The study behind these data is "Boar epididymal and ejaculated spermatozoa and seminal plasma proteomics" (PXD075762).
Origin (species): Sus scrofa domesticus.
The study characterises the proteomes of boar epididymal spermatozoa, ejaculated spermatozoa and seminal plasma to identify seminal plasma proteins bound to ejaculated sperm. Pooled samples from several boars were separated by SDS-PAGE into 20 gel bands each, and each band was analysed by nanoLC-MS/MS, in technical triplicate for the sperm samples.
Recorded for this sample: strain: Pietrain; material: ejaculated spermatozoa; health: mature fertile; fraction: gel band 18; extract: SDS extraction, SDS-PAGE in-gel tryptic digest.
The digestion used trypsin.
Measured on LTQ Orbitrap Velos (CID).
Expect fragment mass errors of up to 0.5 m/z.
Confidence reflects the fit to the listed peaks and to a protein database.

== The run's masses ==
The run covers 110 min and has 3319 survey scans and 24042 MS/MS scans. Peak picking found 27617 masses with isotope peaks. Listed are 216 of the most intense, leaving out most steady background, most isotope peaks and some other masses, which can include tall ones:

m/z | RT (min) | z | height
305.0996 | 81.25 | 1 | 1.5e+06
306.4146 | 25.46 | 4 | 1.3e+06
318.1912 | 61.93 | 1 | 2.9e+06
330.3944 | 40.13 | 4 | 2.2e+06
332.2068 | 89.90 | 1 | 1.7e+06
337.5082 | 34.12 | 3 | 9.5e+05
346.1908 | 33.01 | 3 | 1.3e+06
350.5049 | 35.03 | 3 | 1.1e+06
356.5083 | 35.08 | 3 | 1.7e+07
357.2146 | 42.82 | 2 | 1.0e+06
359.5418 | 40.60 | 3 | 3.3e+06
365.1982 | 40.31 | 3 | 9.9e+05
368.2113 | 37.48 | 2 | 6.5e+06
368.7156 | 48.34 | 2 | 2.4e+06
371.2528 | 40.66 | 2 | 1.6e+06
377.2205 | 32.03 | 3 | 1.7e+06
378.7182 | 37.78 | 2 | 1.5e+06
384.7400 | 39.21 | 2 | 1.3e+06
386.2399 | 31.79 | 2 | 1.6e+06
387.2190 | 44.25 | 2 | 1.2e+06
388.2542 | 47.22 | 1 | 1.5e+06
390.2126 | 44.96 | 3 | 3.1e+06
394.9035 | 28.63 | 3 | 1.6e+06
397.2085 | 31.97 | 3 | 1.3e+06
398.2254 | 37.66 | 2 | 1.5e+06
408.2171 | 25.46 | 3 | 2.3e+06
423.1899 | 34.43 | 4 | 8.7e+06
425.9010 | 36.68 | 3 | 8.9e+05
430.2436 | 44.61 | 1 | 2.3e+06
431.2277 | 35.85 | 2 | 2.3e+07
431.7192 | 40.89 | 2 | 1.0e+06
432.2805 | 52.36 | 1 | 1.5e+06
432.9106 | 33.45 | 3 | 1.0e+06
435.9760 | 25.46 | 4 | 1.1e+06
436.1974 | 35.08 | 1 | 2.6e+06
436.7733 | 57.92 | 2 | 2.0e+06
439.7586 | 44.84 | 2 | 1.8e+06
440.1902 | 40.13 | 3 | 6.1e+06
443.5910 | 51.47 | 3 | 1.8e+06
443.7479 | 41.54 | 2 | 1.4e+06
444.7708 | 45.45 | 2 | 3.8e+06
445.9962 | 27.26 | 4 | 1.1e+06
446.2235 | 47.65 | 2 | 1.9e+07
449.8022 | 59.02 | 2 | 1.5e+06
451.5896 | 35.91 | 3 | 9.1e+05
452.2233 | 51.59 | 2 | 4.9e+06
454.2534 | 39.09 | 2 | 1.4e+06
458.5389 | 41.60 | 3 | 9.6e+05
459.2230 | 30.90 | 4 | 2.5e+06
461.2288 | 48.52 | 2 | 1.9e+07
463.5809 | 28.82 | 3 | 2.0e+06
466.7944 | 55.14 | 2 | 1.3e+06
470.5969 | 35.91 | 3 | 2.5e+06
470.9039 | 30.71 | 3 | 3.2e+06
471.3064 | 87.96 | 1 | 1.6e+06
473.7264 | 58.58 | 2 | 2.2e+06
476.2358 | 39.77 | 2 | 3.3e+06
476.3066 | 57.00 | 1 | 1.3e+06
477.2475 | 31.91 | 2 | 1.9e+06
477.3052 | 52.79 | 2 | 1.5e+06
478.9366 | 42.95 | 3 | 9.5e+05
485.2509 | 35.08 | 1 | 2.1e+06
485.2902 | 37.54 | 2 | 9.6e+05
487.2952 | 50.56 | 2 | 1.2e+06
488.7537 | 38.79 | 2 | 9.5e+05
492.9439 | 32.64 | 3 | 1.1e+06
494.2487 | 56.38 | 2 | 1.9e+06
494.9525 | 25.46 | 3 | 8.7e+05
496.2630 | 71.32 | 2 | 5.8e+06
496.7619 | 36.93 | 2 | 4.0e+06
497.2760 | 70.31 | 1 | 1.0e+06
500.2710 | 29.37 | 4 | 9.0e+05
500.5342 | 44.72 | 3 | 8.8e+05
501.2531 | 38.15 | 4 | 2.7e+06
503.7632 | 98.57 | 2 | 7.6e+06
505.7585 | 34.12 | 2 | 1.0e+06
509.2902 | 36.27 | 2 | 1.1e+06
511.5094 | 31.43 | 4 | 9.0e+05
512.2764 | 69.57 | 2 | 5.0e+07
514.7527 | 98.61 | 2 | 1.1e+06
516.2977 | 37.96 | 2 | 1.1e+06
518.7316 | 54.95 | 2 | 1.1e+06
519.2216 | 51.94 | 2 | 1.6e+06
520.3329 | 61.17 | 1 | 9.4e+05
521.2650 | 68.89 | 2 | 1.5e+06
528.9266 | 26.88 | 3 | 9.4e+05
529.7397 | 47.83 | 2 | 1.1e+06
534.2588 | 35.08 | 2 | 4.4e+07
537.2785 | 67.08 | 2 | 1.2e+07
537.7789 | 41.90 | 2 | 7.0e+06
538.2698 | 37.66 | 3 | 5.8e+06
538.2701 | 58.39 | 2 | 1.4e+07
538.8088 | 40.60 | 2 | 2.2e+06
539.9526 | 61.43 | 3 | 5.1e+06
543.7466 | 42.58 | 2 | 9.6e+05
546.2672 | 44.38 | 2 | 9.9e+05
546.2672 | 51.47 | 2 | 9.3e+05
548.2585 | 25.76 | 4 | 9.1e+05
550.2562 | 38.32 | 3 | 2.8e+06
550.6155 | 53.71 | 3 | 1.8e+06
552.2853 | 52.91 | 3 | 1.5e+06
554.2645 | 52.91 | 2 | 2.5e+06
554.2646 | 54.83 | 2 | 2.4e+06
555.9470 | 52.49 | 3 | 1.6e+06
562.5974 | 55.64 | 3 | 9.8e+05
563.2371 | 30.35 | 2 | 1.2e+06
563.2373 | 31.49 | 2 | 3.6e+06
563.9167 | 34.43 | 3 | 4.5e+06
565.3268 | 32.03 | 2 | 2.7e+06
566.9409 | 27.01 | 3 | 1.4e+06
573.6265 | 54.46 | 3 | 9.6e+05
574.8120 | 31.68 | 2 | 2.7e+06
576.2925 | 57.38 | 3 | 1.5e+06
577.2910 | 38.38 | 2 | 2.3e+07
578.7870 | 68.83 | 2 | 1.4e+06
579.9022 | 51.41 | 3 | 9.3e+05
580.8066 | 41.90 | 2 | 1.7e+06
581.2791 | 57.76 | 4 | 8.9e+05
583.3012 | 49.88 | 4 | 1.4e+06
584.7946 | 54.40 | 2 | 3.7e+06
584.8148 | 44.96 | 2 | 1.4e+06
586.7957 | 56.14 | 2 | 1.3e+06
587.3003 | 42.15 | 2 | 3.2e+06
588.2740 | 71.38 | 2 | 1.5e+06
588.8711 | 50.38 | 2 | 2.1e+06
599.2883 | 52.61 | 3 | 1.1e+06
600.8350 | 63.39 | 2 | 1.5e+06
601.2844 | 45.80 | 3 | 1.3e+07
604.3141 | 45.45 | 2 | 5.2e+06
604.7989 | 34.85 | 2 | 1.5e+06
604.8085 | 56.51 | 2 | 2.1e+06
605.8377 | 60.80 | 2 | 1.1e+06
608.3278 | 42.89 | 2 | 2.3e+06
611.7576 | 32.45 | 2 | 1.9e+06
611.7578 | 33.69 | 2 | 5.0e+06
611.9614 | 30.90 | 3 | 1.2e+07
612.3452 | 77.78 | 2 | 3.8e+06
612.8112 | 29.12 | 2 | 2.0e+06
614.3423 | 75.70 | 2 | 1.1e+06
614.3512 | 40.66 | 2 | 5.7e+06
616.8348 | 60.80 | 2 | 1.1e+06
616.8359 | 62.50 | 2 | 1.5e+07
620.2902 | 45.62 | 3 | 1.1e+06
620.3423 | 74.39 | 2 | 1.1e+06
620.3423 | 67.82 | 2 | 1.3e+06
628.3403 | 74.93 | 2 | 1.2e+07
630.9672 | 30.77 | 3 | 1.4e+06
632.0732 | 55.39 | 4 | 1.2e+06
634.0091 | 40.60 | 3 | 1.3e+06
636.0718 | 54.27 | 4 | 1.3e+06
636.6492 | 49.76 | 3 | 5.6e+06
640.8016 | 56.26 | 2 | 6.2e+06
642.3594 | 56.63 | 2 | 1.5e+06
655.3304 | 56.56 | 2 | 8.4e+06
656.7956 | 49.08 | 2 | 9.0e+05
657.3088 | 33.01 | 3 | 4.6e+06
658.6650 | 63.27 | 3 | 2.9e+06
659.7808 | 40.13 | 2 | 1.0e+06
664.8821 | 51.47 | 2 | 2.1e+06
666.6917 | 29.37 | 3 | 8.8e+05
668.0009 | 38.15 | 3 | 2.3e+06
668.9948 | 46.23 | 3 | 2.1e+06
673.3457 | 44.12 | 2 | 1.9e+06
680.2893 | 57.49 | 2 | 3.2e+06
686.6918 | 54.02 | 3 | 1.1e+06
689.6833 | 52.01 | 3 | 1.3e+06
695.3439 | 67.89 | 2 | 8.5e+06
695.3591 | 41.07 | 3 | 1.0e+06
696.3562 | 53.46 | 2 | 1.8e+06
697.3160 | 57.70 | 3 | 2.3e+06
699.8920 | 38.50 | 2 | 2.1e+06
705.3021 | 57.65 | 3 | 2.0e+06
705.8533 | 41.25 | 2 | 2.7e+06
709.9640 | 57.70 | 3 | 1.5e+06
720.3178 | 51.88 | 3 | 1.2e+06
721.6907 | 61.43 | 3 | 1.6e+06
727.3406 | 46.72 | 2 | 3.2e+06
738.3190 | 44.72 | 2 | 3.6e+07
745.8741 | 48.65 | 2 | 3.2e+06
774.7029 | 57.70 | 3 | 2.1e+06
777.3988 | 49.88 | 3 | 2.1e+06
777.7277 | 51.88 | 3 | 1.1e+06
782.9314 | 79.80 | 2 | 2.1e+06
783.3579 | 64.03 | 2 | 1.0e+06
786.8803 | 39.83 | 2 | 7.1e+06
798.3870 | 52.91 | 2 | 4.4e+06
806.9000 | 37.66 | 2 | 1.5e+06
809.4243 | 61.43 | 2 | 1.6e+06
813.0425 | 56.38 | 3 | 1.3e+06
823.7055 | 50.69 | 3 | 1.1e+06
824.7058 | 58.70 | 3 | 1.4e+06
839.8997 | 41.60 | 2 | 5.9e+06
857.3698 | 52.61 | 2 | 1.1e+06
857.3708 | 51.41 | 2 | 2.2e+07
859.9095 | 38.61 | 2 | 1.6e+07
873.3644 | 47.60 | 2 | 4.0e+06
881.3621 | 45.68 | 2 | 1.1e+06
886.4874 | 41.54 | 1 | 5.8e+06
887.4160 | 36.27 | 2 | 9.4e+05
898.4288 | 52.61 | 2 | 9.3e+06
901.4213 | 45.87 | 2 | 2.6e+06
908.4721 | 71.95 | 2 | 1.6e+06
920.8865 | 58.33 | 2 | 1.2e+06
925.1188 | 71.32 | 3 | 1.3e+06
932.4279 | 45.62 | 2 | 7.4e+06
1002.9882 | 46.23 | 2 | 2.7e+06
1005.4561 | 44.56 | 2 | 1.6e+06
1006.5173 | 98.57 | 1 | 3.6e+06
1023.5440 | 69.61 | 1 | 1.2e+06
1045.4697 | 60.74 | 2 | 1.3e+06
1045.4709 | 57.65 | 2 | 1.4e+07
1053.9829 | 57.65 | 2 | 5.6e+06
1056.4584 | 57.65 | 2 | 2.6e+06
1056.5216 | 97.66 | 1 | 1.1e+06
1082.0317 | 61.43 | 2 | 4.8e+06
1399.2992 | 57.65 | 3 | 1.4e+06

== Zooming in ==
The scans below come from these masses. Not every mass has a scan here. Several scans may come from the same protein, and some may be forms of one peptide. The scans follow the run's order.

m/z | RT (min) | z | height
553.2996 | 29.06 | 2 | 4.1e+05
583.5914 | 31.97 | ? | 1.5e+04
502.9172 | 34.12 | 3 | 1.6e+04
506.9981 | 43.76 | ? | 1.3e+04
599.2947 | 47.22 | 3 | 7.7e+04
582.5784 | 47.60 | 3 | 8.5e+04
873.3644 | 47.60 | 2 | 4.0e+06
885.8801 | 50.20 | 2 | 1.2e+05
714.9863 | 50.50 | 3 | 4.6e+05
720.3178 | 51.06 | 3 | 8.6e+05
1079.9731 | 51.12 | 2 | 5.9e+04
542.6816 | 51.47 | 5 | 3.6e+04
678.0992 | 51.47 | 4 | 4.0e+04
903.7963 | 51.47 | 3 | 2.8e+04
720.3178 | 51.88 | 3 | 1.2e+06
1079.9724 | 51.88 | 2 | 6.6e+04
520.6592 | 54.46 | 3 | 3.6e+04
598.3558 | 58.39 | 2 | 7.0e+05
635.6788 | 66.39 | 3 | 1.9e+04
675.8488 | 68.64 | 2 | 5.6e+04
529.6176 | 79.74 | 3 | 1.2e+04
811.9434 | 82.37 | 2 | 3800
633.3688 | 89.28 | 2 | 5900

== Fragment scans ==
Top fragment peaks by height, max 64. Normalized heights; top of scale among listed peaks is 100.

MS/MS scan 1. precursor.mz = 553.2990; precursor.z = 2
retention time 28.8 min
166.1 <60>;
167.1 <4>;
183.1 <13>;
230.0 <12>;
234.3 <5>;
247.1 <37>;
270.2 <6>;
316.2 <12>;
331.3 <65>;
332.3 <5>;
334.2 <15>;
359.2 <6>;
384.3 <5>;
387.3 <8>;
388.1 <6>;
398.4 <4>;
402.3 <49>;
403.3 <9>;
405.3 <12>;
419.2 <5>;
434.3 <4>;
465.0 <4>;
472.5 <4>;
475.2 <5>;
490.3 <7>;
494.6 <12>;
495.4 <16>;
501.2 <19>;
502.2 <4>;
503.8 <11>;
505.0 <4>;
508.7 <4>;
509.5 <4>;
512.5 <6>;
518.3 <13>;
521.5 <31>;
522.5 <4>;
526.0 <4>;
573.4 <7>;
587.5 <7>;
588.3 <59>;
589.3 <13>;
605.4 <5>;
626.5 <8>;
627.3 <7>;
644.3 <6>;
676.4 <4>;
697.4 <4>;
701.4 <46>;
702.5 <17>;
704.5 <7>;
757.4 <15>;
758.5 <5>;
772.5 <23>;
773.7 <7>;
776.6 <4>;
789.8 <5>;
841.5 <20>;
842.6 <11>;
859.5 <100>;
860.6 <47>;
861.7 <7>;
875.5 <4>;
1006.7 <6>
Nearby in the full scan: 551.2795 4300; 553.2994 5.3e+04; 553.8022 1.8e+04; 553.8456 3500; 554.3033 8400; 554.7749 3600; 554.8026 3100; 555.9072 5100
Peak annotations: 234.3 y2, 247.1 b2, 316.2 b3-H2O, 331.3 y3, 334.2 b3, 384.3 y4-H2O, 402.3 y4, 403.3 y4 M+1, 405.3 b4, 503.8 y10^2, 518.3 b5, 587.5 b6-H2O, 588.3 y6, 589.3 y6 M+1, 605.4 b6, 676.4 a7, 701.4 y7, 702.5 y7 M+1, 704.5 b7, 757.4 b8-H2O, 758.5 b8-H2O M+1, 772.5 y8, 773.7 y8 M+1, 841.5 y9-H2O, 842.6 y9-H2O M+1, 859.5 y9, 860.6 y9 M+1
Candidates:
* VM(+15.99)SALSVAPSK, probability 0.99

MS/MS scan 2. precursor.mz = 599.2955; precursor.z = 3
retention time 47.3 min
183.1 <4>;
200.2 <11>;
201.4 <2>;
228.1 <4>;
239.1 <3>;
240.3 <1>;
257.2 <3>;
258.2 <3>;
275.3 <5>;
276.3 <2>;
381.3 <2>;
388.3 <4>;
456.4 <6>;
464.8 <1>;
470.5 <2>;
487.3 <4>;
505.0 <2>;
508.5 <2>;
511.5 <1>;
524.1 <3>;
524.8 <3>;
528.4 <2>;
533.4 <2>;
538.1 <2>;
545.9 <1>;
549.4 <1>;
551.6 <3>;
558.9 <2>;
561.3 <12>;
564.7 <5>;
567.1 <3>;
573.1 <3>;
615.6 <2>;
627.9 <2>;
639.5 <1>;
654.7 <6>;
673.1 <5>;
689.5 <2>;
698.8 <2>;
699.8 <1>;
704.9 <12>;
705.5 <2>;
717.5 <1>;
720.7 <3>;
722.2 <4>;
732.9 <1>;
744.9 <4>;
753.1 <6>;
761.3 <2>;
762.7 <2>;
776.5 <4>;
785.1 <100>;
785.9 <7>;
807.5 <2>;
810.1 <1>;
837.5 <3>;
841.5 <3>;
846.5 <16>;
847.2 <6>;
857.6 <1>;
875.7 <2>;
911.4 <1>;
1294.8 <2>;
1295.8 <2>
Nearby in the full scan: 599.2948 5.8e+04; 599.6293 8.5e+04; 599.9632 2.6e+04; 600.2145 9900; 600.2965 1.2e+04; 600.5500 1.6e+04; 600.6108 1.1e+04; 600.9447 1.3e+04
Peak annotations: 200.2 a2, 228.1 b2, 257.2 y2-H2O, 258.2 y2-NH3, 275.3 y2, 388.3 b3, 487.3 y4, 561.3 y13^3, 615.6 y5, 654.7 y10^2, 704.9 y11^2, 762.7 y6, 785.1 y12^2, 841.5 y13^2
Candidates:
* NLC(+57.02)TW(+31.99)TILM(+15.99)KPDQK, probability 0.65

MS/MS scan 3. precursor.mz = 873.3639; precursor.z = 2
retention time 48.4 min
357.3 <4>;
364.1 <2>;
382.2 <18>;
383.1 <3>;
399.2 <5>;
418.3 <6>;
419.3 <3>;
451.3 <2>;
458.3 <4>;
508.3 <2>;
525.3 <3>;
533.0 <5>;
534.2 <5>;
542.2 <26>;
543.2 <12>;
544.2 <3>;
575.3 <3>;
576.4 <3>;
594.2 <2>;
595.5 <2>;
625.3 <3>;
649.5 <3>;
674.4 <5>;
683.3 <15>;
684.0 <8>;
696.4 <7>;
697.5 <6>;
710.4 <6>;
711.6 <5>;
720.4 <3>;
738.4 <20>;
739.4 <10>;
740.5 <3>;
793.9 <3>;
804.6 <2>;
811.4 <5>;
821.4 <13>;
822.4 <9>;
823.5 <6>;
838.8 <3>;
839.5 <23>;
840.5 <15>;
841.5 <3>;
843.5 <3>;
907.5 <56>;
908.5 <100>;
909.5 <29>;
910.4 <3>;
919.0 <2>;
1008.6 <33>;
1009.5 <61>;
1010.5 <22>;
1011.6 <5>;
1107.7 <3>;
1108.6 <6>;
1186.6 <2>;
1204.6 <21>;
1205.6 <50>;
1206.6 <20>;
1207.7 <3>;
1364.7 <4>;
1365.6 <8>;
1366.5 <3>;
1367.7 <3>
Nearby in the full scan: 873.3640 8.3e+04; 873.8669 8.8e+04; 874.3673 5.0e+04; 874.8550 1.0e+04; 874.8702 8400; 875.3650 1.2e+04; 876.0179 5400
Peak annotations: 382.2 b2, 383.1 b2 M+1, 418.3 y3, 542.2 b3, 543.2 b3 M+1, 696.4 y5, 710.4 a5, 720.4 b5-H2O, 738.4 b5, 739.4 b5 M+1, 811.4 a6, 821.4 b6-H2O, 839.5 b6, 840.5 b6 M+1, 907.5 y7, 908.5 a7, 1008.6 y8, 1107.7 y9, 1186.6 y10-H2O, 1204.6 y10, 1364.7 y11
Candidates:
* YW(+31.99)C(+57.02)PVTPNYDQDR, probability 0.90

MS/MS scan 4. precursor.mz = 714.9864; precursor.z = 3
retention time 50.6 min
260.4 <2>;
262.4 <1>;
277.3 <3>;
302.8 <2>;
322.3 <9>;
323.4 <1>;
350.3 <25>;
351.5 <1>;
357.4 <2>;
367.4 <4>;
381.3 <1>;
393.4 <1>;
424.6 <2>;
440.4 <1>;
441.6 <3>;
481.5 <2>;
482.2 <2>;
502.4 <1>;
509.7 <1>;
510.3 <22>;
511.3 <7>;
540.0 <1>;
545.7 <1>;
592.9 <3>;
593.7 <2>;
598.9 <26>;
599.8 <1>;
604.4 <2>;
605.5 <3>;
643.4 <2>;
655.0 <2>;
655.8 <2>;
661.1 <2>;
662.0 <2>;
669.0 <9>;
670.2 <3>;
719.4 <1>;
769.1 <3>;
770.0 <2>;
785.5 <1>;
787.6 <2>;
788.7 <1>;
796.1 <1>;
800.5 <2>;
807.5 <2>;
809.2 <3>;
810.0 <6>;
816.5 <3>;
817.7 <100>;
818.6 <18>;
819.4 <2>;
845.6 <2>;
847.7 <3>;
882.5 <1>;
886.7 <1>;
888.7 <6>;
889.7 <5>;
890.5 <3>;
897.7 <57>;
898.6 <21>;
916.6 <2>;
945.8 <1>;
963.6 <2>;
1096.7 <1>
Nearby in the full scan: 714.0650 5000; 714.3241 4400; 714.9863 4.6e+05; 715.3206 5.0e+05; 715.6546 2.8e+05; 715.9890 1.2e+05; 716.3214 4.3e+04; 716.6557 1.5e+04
Peak annotations: 302.8 y4^2, 322.3 a2, 350.3 b2, 351.5 b2 M+1, 510.3 b3, 511.3 b3 M+1, 598.9 y14^3, 669.0 y10^2, 769.1 y12^2, 817.7 y13^2, 847.7 y6, 897.7 y14^2
Candidates:
* YWC(+57.02)PVTPNYDQDRAW(+15.99)R, probability 0.70

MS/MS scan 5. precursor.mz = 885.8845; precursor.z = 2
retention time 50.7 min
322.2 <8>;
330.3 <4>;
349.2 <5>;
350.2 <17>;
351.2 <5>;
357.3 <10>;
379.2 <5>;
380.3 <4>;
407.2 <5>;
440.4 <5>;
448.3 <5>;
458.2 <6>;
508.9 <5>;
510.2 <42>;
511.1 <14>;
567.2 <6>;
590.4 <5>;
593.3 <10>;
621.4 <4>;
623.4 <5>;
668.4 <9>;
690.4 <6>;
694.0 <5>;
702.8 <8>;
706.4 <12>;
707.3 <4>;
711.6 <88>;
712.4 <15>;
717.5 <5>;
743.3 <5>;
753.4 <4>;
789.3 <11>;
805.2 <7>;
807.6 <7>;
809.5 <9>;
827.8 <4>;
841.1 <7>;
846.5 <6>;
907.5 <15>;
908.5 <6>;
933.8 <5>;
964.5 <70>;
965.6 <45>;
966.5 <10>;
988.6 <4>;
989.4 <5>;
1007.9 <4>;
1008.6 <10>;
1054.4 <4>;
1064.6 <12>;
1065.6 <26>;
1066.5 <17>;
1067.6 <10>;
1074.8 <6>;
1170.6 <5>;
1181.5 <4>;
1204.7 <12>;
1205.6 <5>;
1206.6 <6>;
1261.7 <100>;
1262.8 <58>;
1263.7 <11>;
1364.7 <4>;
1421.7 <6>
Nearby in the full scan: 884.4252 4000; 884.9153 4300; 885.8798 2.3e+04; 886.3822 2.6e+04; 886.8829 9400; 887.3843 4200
Peak annotations: 322.2 a2, 330.3 y2-NH3, 350.2 b2, 351.2 b2 M+1, 458.2 y3-NH3, 510.2 b3, 511.1 b3 M+1, 590.4 y4, 706.4 b5, 707.3 b5 M+1, 711.6 y11^2, 753.4 y5, 964.5 y7, 965.6 y7 M+1, 1065.6 y8, 1066.5 y8 M+1, 1181.5 b9, 1261.7 y10, 1262.8 y10 M+1, 1421.7 y11
Candidates:
* YWC(+57.02)PVTPNYDQD(+57.02)R, probability 0.40
* YWC(+57.02)PVTPNYD(+57.02)QDR, probability 0.15

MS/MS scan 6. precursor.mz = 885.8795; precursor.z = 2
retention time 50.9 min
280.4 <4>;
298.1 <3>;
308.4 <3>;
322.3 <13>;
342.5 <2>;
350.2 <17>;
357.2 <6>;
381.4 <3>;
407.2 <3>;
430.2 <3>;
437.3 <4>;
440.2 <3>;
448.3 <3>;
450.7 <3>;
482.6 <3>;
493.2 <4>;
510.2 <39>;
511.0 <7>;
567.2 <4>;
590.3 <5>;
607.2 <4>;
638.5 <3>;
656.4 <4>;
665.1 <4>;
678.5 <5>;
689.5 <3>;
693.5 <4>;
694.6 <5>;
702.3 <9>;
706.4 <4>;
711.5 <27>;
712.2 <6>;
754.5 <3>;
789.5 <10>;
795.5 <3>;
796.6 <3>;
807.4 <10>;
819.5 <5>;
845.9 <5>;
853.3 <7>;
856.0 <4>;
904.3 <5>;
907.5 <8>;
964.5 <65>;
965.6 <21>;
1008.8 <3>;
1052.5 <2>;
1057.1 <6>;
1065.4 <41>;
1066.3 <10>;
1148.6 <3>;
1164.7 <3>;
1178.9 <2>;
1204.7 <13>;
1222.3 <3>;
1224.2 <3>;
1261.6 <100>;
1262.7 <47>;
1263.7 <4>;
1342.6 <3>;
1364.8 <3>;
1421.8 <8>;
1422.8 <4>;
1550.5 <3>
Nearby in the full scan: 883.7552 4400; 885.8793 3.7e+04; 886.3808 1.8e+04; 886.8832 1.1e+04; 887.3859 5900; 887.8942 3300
Peak annotations: 322.3 a2, 350.2 b2, 493.2 b3-NH3, 510.2 b3, 511.0 b3 M+1, 590.3 y4, 607.2 b4, 678.5 a5, 702.3 y11-H2O^2, 706.4 b5, 711.5 y11^2, 807.4 b6, 904.3 b7, 964.5 y7, 965.6 y7 M+1, 1065.4 y8, 1066.3 y8 M+1, 1261.6 y10, 1262.7 y10 M+1, 1421.8 y11, 1422.8 y11 M+1
Candidates:
* YWC(+57.02)PVTPNYD(+57.02)QDR, probability 0.40
* YWC(+57.02)PVTPNYDQD(+57.02)R, probability 0.30

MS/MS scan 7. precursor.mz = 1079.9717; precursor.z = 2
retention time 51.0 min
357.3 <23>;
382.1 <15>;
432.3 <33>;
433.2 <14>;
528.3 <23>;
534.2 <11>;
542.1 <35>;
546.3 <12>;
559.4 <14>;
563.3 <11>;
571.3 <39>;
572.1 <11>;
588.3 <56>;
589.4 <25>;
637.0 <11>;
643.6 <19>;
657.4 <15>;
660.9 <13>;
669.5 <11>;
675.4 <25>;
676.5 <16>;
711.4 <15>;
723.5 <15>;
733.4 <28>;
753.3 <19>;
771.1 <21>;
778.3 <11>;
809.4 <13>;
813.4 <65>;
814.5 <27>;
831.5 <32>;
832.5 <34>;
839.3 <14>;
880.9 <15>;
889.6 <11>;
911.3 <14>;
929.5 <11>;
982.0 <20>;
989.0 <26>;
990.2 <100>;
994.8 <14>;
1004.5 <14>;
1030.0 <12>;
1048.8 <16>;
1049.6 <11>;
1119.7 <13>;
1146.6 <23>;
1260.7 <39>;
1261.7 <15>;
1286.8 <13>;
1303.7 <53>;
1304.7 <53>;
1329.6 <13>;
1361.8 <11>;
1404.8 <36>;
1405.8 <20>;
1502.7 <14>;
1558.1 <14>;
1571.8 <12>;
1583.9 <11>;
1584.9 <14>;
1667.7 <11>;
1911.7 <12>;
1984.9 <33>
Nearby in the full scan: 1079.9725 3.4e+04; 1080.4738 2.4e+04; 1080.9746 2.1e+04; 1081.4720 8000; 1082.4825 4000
Relative to scan 3, this peptide measures about 413.22 Da heavier. The peaks in common include that scan's b2, b3 and b6. Shifted by that mass: scan 3's y3 to 831.5 (y6 here).
Peak annotations: 382.1 b2, 432.3 y3, 542.1 b3, 546.3 y8-H2O^2, 571.3 y4-NH3, 572.1 y4-NH3 M+1, 588.3 y4, 589.4 y4 M+1, 660.9 y10^2, 711.4 y11^2, 809.4 y13^2, 813.4 y6-H2O, 831.5 y6, 839.3 b6, 889.6 y14^2, 929.5 y7-NH3, 1502.7 y12-H2O, 1571.8 b12, 1984.9 b15
Candidates:
* YW(+31.99)C(+57.02)PVTPNYDQDRAWR, probability 0.85

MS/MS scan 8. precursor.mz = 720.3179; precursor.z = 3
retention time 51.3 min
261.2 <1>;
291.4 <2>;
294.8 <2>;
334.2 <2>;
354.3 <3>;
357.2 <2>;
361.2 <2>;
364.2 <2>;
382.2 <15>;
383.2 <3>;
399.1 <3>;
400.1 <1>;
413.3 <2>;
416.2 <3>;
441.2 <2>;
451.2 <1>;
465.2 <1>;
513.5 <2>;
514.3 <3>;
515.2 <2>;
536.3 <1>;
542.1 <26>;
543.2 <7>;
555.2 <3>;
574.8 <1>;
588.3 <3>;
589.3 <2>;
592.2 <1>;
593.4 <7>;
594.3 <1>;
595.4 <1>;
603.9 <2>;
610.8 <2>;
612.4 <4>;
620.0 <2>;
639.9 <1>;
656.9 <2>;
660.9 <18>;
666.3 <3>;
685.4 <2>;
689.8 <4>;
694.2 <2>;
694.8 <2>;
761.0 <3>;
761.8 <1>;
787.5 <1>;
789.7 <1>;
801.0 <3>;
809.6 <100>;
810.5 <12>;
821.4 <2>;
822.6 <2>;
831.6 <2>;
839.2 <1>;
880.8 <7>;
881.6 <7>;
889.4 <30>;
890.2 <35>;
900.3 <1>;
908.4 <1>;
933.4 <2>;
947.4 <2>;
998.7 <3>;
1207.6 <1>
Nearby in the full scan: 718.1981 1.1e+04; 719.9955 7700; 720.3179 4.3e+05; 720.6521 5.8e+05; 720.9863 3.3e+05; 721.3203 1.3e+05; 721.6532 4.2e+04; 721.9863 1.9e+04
The same neutral mass as scan 7, at another charge and at about the same time. The peaks in common include that scan's b2, b3, y4, y10^2, y13^2 and y14^2.
Peak annotations: 294.8 y4^2, 382.2 b2, 383.2 b2 M+1, 416.2 y6^2, 514.3 a3, 542.1 b3, 543.2 b3 M+1, 555.2 y8^2, 588.3 y4, 593.4 y14^3, 612.4 y9^2, 660.9 y10^2, 761.0 y12^2, 809.6 y13^2, 889.4 y14^2, 998.7 y15^2
Candidates:
* YW(+31.99)C(+57.02)PVTPNYDQDRAWR, probability 0.90

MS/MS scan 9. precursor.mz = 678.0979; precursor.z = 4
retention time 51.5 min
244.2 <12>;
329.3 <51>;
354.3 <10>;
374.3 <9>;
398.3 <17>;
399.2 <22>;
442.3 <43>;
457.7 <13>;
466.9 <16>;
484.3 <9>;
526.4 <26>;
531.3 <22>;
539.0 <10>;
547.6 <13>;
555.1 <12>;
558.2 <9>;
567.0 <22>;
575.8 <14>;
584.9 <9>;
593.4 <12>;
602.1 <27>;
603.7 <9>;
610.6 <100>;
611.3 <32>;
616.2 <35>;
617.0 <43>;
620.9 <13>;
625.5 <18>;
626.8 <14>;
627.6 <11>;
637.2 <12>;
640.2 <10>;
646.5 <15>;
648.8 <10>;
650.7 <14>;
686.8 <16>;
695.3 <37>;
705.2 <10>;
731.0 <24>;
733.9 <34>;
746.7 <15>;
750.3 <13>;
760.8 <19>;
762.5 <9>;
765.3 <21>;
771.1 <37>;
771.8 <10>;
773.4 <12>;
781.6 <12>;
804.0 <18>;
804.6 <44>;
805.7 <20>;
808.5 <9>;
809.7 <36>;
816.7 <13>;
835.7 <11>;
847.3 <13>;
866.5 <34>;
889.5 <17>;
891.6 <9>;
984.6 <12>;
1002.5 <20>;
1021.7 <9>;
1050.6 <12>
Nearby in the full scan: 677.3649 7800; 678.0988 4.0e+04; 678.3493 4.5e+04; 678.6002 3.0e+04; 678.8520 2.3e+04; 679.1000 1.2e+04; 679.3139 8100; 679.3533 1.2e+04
Peak annotations: 329.3 y3, 399.2 b4, 442.3 y4, 466.9 y8^2, 567.0 y10^2, 610.6 y11^2, 625.5 b10^2, 695.3 y17^3, 731.0 y13^2, 771.1 y19^3, 781.6 y14^2, 804.6 y7, 805.7 y7 M+1, 809.7 y20^3, 866.5 y22^3, 889.5 b15^2
Candidates:
* LGLDLDRW(+31.99)M(+15.99)TIQSAEQPHKIPGR, probability 0.85

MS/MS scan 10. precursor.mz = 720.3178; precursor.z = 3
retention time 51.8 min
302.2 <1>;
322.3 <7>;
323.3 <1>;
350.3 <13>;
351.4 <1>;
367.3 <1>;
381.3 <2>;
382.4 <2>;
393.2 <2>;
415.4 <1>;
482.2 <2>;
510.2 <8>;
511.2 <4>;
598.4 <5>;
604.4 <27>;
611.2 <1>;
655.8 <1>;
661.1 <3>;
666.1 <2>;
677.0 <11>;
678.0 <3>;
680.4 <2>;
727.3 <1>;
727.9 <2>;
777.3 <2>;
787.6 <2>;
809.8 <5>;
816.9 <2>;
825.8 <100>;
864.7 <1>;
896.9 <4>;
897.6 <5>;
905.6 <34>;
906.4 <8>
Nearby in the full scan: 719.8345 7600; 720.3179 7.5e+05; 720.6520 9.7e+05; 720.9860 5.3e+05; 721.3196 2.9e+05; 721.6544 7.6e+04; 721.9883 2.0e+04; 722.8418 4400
Peak annotations: 322.3 a2, 350.3 b2, 351.4 b2 M+1, 510.2 b3, 604.4 y14^3, 666.1 y15^3, 677.0 y10^2, 825.8 y13^2, 905.6 y14^2
Candidates:
* YWC(+57.02)PVTPNYDQDRAW(+31.99)R, probability 0.35

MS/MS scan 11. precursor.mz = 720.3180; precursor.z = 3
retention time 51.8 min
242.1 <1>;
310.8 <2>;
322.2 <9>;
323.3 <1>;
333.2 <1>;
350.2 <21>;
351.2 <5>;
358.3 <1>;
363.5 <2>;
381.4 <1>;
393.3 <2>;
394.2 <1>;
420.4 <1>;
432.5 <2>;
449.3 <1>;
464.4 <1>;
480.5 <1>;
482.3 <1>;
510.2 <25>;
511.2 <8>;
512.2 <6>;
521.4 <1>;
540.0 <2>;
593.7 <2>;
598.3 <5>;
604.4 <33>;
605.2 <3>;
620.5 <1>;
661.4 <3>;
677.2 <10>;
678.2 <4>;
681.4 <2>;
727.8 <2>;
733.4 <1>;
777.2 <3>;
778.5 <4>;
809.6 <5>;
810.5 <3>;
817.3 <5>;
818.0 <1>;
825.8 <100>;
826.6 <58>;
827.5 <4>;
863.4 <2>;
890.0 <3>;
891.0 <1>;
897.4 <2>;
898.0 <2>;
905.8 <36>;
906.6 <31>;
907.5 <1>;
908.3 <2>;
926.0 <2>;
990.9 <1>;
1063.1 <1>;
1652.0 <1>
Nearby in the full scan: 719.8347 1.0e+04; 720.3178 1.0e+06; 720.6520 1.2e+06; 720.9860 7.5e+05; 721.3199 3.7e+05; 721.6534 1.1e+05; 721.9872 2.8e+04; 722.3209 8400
Peak annotations: 322.2 a2, 350.2 b2, 351.2 b2 M+1, 393.3 y2, 432.5 y6^2, 510.2 b3, 511.2 b3 M+1, 604.4 y14^3, 677.2 y10^2, 777.2 y12^2, 825.8 y13^2, 905.8 y14^2
Candidates:
* YWC(+57.02)PVTPNYDQDRAW(+31.99)R, probability 0.85

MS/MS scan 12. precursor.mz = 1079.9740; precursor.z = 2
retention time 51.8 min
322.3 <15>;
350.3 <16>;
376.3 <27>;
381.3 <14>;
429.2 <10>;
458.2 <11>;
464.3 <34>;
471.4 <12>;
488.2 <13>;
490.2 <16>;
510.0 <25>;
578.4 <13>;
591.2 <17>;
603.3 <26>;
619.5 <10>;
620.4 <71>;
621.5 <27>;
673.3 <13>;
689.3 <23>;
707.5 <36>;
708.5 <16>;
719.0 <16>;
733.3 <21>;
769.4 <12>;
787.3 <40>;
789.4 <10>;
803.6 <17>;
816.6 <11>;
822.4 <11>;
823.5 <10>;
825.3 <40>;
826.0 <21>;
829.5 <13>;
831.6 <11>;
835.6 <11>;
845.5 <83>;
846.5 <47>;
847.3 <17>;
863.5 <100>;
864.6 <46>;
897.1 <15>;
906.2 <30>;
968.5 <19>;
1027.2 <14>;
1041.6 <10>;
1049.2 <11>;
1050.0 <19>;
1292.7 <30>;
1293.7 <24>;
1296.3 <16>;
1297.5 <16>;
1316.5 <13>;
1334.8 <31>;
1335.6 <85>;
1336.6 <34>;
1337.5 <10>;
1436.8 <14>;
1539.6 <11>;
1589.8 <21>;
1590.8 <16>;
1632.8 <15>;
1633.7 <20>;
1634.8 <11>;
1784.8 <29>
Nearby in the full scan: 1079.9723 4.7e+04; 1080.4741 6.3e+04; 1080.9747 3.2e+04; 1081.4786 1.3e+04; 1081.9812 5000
Peak annotations: 322.3 a2, 350.3 b2, 376.3 y2-NH3, 464.3 y3, 510.0 b3, 603.3 y4-NH3, 620.4 y4, 621.5 y4 M+1, 789.4 b6-H2O, 825.3 y13^2, 845.5 y6-H2O, 846.5 y6-H2O M+1, 863.5 y6, 864.6 y6 M+1, 1335.6 y10-NH3, 1336.6 y10-NH3 M+1, 1436.8 y11-NH3, 1539.6 b12, 1632.8 y13-NH3
Candidates:
* YWC(+57.02)PVTPNYDQDRAW(+31.99)R, probability 0.40

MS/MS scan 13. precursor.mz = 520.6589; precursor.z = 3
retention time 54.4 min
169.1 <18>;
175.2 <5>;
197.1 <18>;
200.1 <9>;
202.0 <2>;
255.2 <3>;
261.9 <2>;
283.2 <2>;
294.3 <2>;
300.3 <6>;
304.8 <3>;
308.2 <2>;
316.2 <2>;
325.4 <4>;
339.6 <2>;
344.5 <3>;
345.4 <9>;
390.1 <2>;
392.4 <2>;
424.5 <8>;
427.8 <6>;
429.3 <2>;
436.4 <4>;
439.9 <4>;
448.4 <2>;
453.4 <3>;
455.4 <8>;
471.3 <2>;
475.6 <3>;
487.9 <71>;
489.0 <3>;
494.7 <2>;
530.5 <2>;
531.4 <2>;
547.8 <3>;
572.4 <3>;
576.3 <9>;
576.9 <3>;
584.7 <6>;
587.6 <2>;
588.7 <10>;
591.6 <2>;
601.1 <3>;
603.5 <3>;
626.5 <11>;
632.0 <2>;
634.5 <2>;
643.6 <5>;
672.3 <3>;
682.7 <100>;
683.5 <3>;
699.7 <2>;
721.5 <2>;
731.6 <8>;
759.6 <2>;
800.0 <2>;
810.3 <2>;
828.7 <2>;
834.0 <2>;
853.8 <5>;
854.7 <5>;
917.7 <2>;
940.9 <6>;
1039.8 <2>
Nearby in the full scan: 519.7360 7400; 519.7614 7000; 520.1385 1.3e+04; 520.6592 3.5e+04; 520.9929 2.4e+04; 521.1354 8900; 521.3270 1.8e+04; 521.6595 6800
Peak annotations: 169.1 a2, 175.2 y1, 197.1 b2, 294.3 b3, 345.4 y3, 455.4 y12^3, 487.9 y13^3, 530.5 y4, 584.7 y10^2, 603.5 b6-NH3, 626.5 y5-NH3, 643.6 y5, 682.7 y12^2, 853.8 y7, 917.7 b9, 940.9 y8, 1039.8 y9
Candidates:
* VPPVQVSPLIK(+57.02)LGR, probability 0.75

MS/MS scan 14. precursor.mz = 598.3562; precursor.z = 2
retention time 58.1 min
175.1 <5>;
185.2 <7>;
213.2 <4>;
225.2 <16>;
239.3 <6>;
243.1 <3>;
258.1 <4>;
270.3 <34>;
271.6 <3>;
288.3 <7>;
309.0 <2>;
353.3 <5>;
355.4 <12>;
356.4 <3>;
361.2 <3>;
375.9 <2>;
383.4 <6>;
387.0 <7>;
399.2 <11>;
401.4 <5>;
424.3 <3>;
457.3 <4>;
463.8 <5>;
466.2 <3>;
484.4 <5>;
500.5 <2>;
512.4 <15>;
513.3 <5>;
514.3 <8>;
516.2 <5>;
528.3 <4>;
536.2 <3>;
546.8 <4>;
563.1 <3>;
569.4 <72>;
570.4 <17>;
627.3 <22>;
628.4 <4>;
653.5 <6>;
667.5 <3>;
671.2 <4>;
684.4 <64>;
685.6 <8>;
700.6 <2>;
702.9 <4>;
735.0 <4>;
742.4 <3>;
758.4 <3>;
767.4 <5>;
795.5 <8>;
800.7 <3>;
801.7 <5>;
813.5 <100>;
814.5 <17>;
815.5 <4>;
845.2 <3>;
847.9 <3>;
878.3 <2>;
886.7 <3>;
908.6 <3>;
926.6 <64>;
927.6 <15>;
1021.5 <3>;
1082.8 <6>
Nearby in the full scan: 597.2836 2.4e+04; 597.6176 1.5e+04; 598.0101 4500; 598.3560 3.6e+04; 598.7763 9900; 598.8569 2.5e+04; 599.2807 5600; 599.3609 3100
Peak annotations: 175.1 y1, 270.3 b3, 288.3 y2, 355.4 a4, 401.4 y3, 463.8 y8^2, 484.4 a5, 512.4 b5, 513.3 b5 M+1, 569.4 y5, 570.4 y5 M+1, 627.3 b6, 628.4 b6 M+1, 684.4 y6, 685.6 y6 M+1, 767.4 a8, 795.5 b8, 813.5 y7, 814.5 y7 M+1, 926.6 y8, 927.6 y8 M+1
Candidates:
* LGVIEDPALIR, probability 0.99

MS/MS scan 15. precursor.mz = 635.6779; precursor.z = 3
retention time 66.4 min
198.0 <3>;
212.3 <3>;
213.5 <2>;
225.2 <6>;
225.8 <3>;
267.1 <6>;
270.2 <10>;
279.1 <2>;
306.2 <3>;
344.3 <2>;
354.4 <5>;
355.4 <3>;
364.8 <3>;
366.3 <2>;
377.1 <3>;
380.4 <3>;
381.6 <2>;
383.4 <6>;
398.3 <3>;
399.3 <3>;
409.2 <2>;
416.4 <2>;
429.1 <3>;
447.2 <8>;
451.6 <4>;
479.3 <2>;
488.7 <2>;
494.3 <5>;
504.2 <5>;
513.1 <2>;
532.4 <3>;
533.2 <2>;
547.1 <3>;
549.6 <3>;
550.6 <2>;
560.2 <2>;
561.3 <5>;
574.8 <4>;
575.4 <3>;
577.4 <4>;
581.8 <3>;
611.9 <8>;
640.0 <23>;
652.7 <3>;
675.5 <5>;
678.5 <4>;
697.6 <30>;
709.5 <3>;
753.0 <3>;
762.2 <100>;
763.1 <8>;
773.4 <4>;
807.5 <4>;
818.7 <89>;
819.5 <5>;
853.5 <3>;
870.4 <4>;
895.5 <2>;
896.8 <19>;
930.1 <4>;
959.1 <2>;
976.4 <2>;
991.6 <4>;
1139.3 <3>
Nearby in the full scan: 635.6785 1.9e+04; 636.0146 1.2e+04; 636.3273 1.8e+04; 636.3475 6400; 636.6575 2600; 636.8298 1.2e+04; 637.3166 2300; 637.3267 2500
Peak annotations: 270.2 b3, 383.4 b4, 398.3 b8^2, 409.2 y3, 494.3 b5-H2O, 640.0 y10^2, 697.6 y11^2, 762.2 y12^2, 818.7 y13^2, 896.8 y15^2
Candidates:
* LGVIEDPALIRW(+31.99)TYAR, probability 0.30

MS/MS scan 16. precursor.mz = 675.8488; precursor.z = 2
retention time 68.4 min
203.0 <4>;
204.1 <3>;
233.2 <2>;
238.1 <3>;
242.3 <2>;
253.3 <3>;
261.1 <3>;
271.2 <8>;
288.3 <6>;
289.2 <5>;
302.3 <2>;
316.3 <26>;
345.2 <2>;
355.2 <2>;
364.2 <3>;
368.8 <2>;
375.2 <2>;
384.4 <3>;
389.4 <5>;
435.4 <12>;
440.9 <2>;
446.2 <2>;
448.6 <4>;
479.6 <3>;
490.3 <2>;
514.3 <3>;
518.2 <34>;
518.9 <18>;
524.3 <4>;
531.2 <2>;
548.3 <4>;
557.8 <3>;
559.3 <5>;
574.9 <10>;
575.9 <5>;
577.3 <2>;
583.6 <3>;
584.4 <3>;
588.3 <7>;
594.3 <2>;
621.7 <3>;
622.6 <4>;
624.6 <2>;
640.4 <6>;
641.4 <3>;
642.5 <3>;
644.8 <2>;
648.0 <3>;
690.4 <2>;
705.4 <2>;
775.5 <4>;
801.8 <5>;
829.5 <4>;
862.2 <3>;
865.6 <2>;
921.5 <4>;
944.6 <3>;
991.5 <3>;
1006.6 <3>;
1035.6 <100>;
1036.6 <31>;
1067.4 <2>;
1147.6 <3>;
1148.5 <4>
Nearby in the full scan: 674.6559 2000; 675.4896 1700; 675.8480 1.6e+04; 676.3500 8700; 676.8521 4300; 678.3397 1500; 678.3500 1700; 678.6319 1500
Peak annotations: 203.0 b2, 288.3 a3, 316.3 b3, 364.2 y3, 435.4 y4, 518.2 y9^2, 574.9 y10^2, 921.5 y8-NH3, 1035.6 y9, 1036.6 y9 M+1, 1147.6 b10
Candidates:
* MAIPYLNLAC(+57.02)GK, probability 0.99

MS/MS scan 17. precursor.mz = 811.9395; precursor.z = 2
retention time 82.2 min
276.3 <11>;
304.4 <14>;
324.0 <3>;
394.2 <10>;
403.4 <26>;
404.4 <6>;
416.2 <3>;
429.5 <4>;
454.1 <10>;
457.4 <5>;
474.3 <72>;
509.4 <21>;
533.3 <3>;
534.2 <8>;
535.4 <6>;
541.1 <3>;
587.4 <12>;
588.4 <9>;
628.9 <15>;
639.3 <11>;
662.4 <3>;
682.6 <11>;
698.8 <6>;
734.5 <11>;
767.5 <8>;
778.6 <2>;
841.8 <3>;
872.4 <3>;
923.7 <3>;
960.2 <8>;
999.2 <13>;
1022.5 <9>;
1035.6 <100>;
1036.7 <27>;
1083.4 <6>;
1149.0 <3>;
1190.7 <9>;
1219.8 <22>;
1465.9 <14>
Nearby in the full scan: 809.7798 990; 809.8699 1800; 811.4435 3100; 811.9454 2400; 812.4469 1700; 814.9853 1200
Peak annotations: nothing assigned
Candidates: no peptide assigned

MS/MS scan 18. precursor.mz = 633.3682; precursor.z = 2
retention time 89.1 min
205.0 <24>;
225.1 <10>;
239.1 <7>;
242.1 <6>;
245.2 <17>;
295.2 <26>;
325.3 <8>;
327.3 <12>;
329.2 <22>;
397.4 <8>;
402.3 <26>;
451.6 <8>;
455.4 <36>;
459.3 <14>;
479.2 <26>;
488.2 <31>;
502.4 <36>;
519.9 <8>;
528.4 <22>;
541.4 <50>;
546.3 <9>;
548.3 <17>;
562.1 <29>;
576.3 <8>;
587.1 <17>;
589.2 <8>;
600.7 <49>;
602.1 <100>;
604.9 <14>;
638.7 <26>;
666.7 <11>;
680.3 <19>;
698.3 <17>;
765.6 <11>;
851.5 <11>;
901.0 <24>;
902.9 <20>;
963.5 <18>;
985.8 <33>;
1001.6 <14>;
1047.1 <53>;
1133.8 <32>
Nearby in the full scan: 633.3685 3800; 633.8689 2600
Peak annotations: nothing assigned
Candidates: no peptide assigned

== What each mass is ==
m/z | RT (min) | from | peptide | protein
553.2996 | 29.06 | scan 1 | VM(+15.99)SALSVAPSK | MICOS13
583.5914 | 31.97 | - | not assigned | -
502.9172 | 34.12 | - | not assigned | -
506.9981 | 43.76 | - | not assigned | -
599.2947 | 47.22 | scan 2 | NLC(+57.02)TW(+31.99)TILM(+15.99)KPDQK (uncertain) | Major seminal plasma glycoprotein PSP-II (P35496), if the peptide is right
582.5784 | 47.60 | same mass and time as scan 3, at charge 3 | YW(+31.99)C(+57.02)PVTPNYDQDR | Seminal plasma protein pB1 (P80964)
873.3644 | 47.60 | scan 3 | YW(+31.99)C(+57.02)PVTPNYDQDR | Seminal plasma protein pB1 (P80964)
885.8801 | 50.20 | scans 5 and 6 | YWC(+57.02)PVTPNYDQD(+57.02)R (only a guess) | Seminal plasma protein pB1 (P80964), if the peptide is right
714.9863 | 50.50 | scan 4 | YWC(+57.02)PVTPNYDQDRAW(+15.99)R (uncertain) | Seminal plasma protein pB1 (P80964), if the peptide is right
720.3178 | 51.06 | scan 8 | YW(+31.99)C(+57.02)PVTPNYDQDRAWR | Seminal plasma protein pB1 (P80964)
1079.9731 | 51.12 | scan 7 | YW(+31.99)C(+57.02)PVTPNYDQDRAWR | Seminal plasma protein pB1 (P80964)
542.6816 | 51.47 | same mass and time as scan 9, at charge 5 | LGLDLDRW(+31.99)M(+15.99)TIQSAEQPHKIPGR | NDUFS5
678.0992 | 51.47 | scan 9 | LGLDLDRW(+31.99)M(+15.99)TIQSAEQPHKIPGR | NDUFS5
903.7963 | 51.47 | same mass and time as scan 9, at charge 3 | LGLDLDRW(+31.99)M(+15.99)TIQSAEQPHKIPGR | NDUFS5
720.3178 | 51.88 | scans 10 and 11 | YWC(+57.02)PVTPNYDQDRAW(+31.99)R | Seminal plasma protein pB1 (P80964)
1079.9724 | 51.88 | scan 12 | YWC(+57.02)PVTPNYDQDRAW(+31.99)R (only a guess) | Seminal plasma protein pB1 (P80964), if the peptide is right
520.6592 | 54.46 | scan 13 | VPPVQVSPLIK(+57.02)LGR (uncertain) | ATP5ME, if the peptide is right
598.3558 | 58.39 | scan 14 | LGVIEDPALIR | NDUFB4
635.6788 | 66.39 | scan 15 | LGVIEDPALIRW(+31.99)TYAR (only a guess) | NDUFB4, if the peptide is right
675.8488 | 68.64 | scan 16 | MAIPYLNLAC(+57.02)GK | Major seminal plasma glycoprotein PSP-II (P35496)
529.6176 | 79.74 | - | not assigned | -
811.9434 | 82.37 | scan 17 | not assigned | -
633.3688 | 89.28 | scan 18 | not assigned | -

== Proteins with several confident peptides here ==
- Scans 3, 7, 8 and 11: 2 peptides of Seminal plasma protein pB1 (P80964). These scans cover residues 113-128 of its 130 residues. Scans 4, 5, 6, 10 and 12 may belong here too.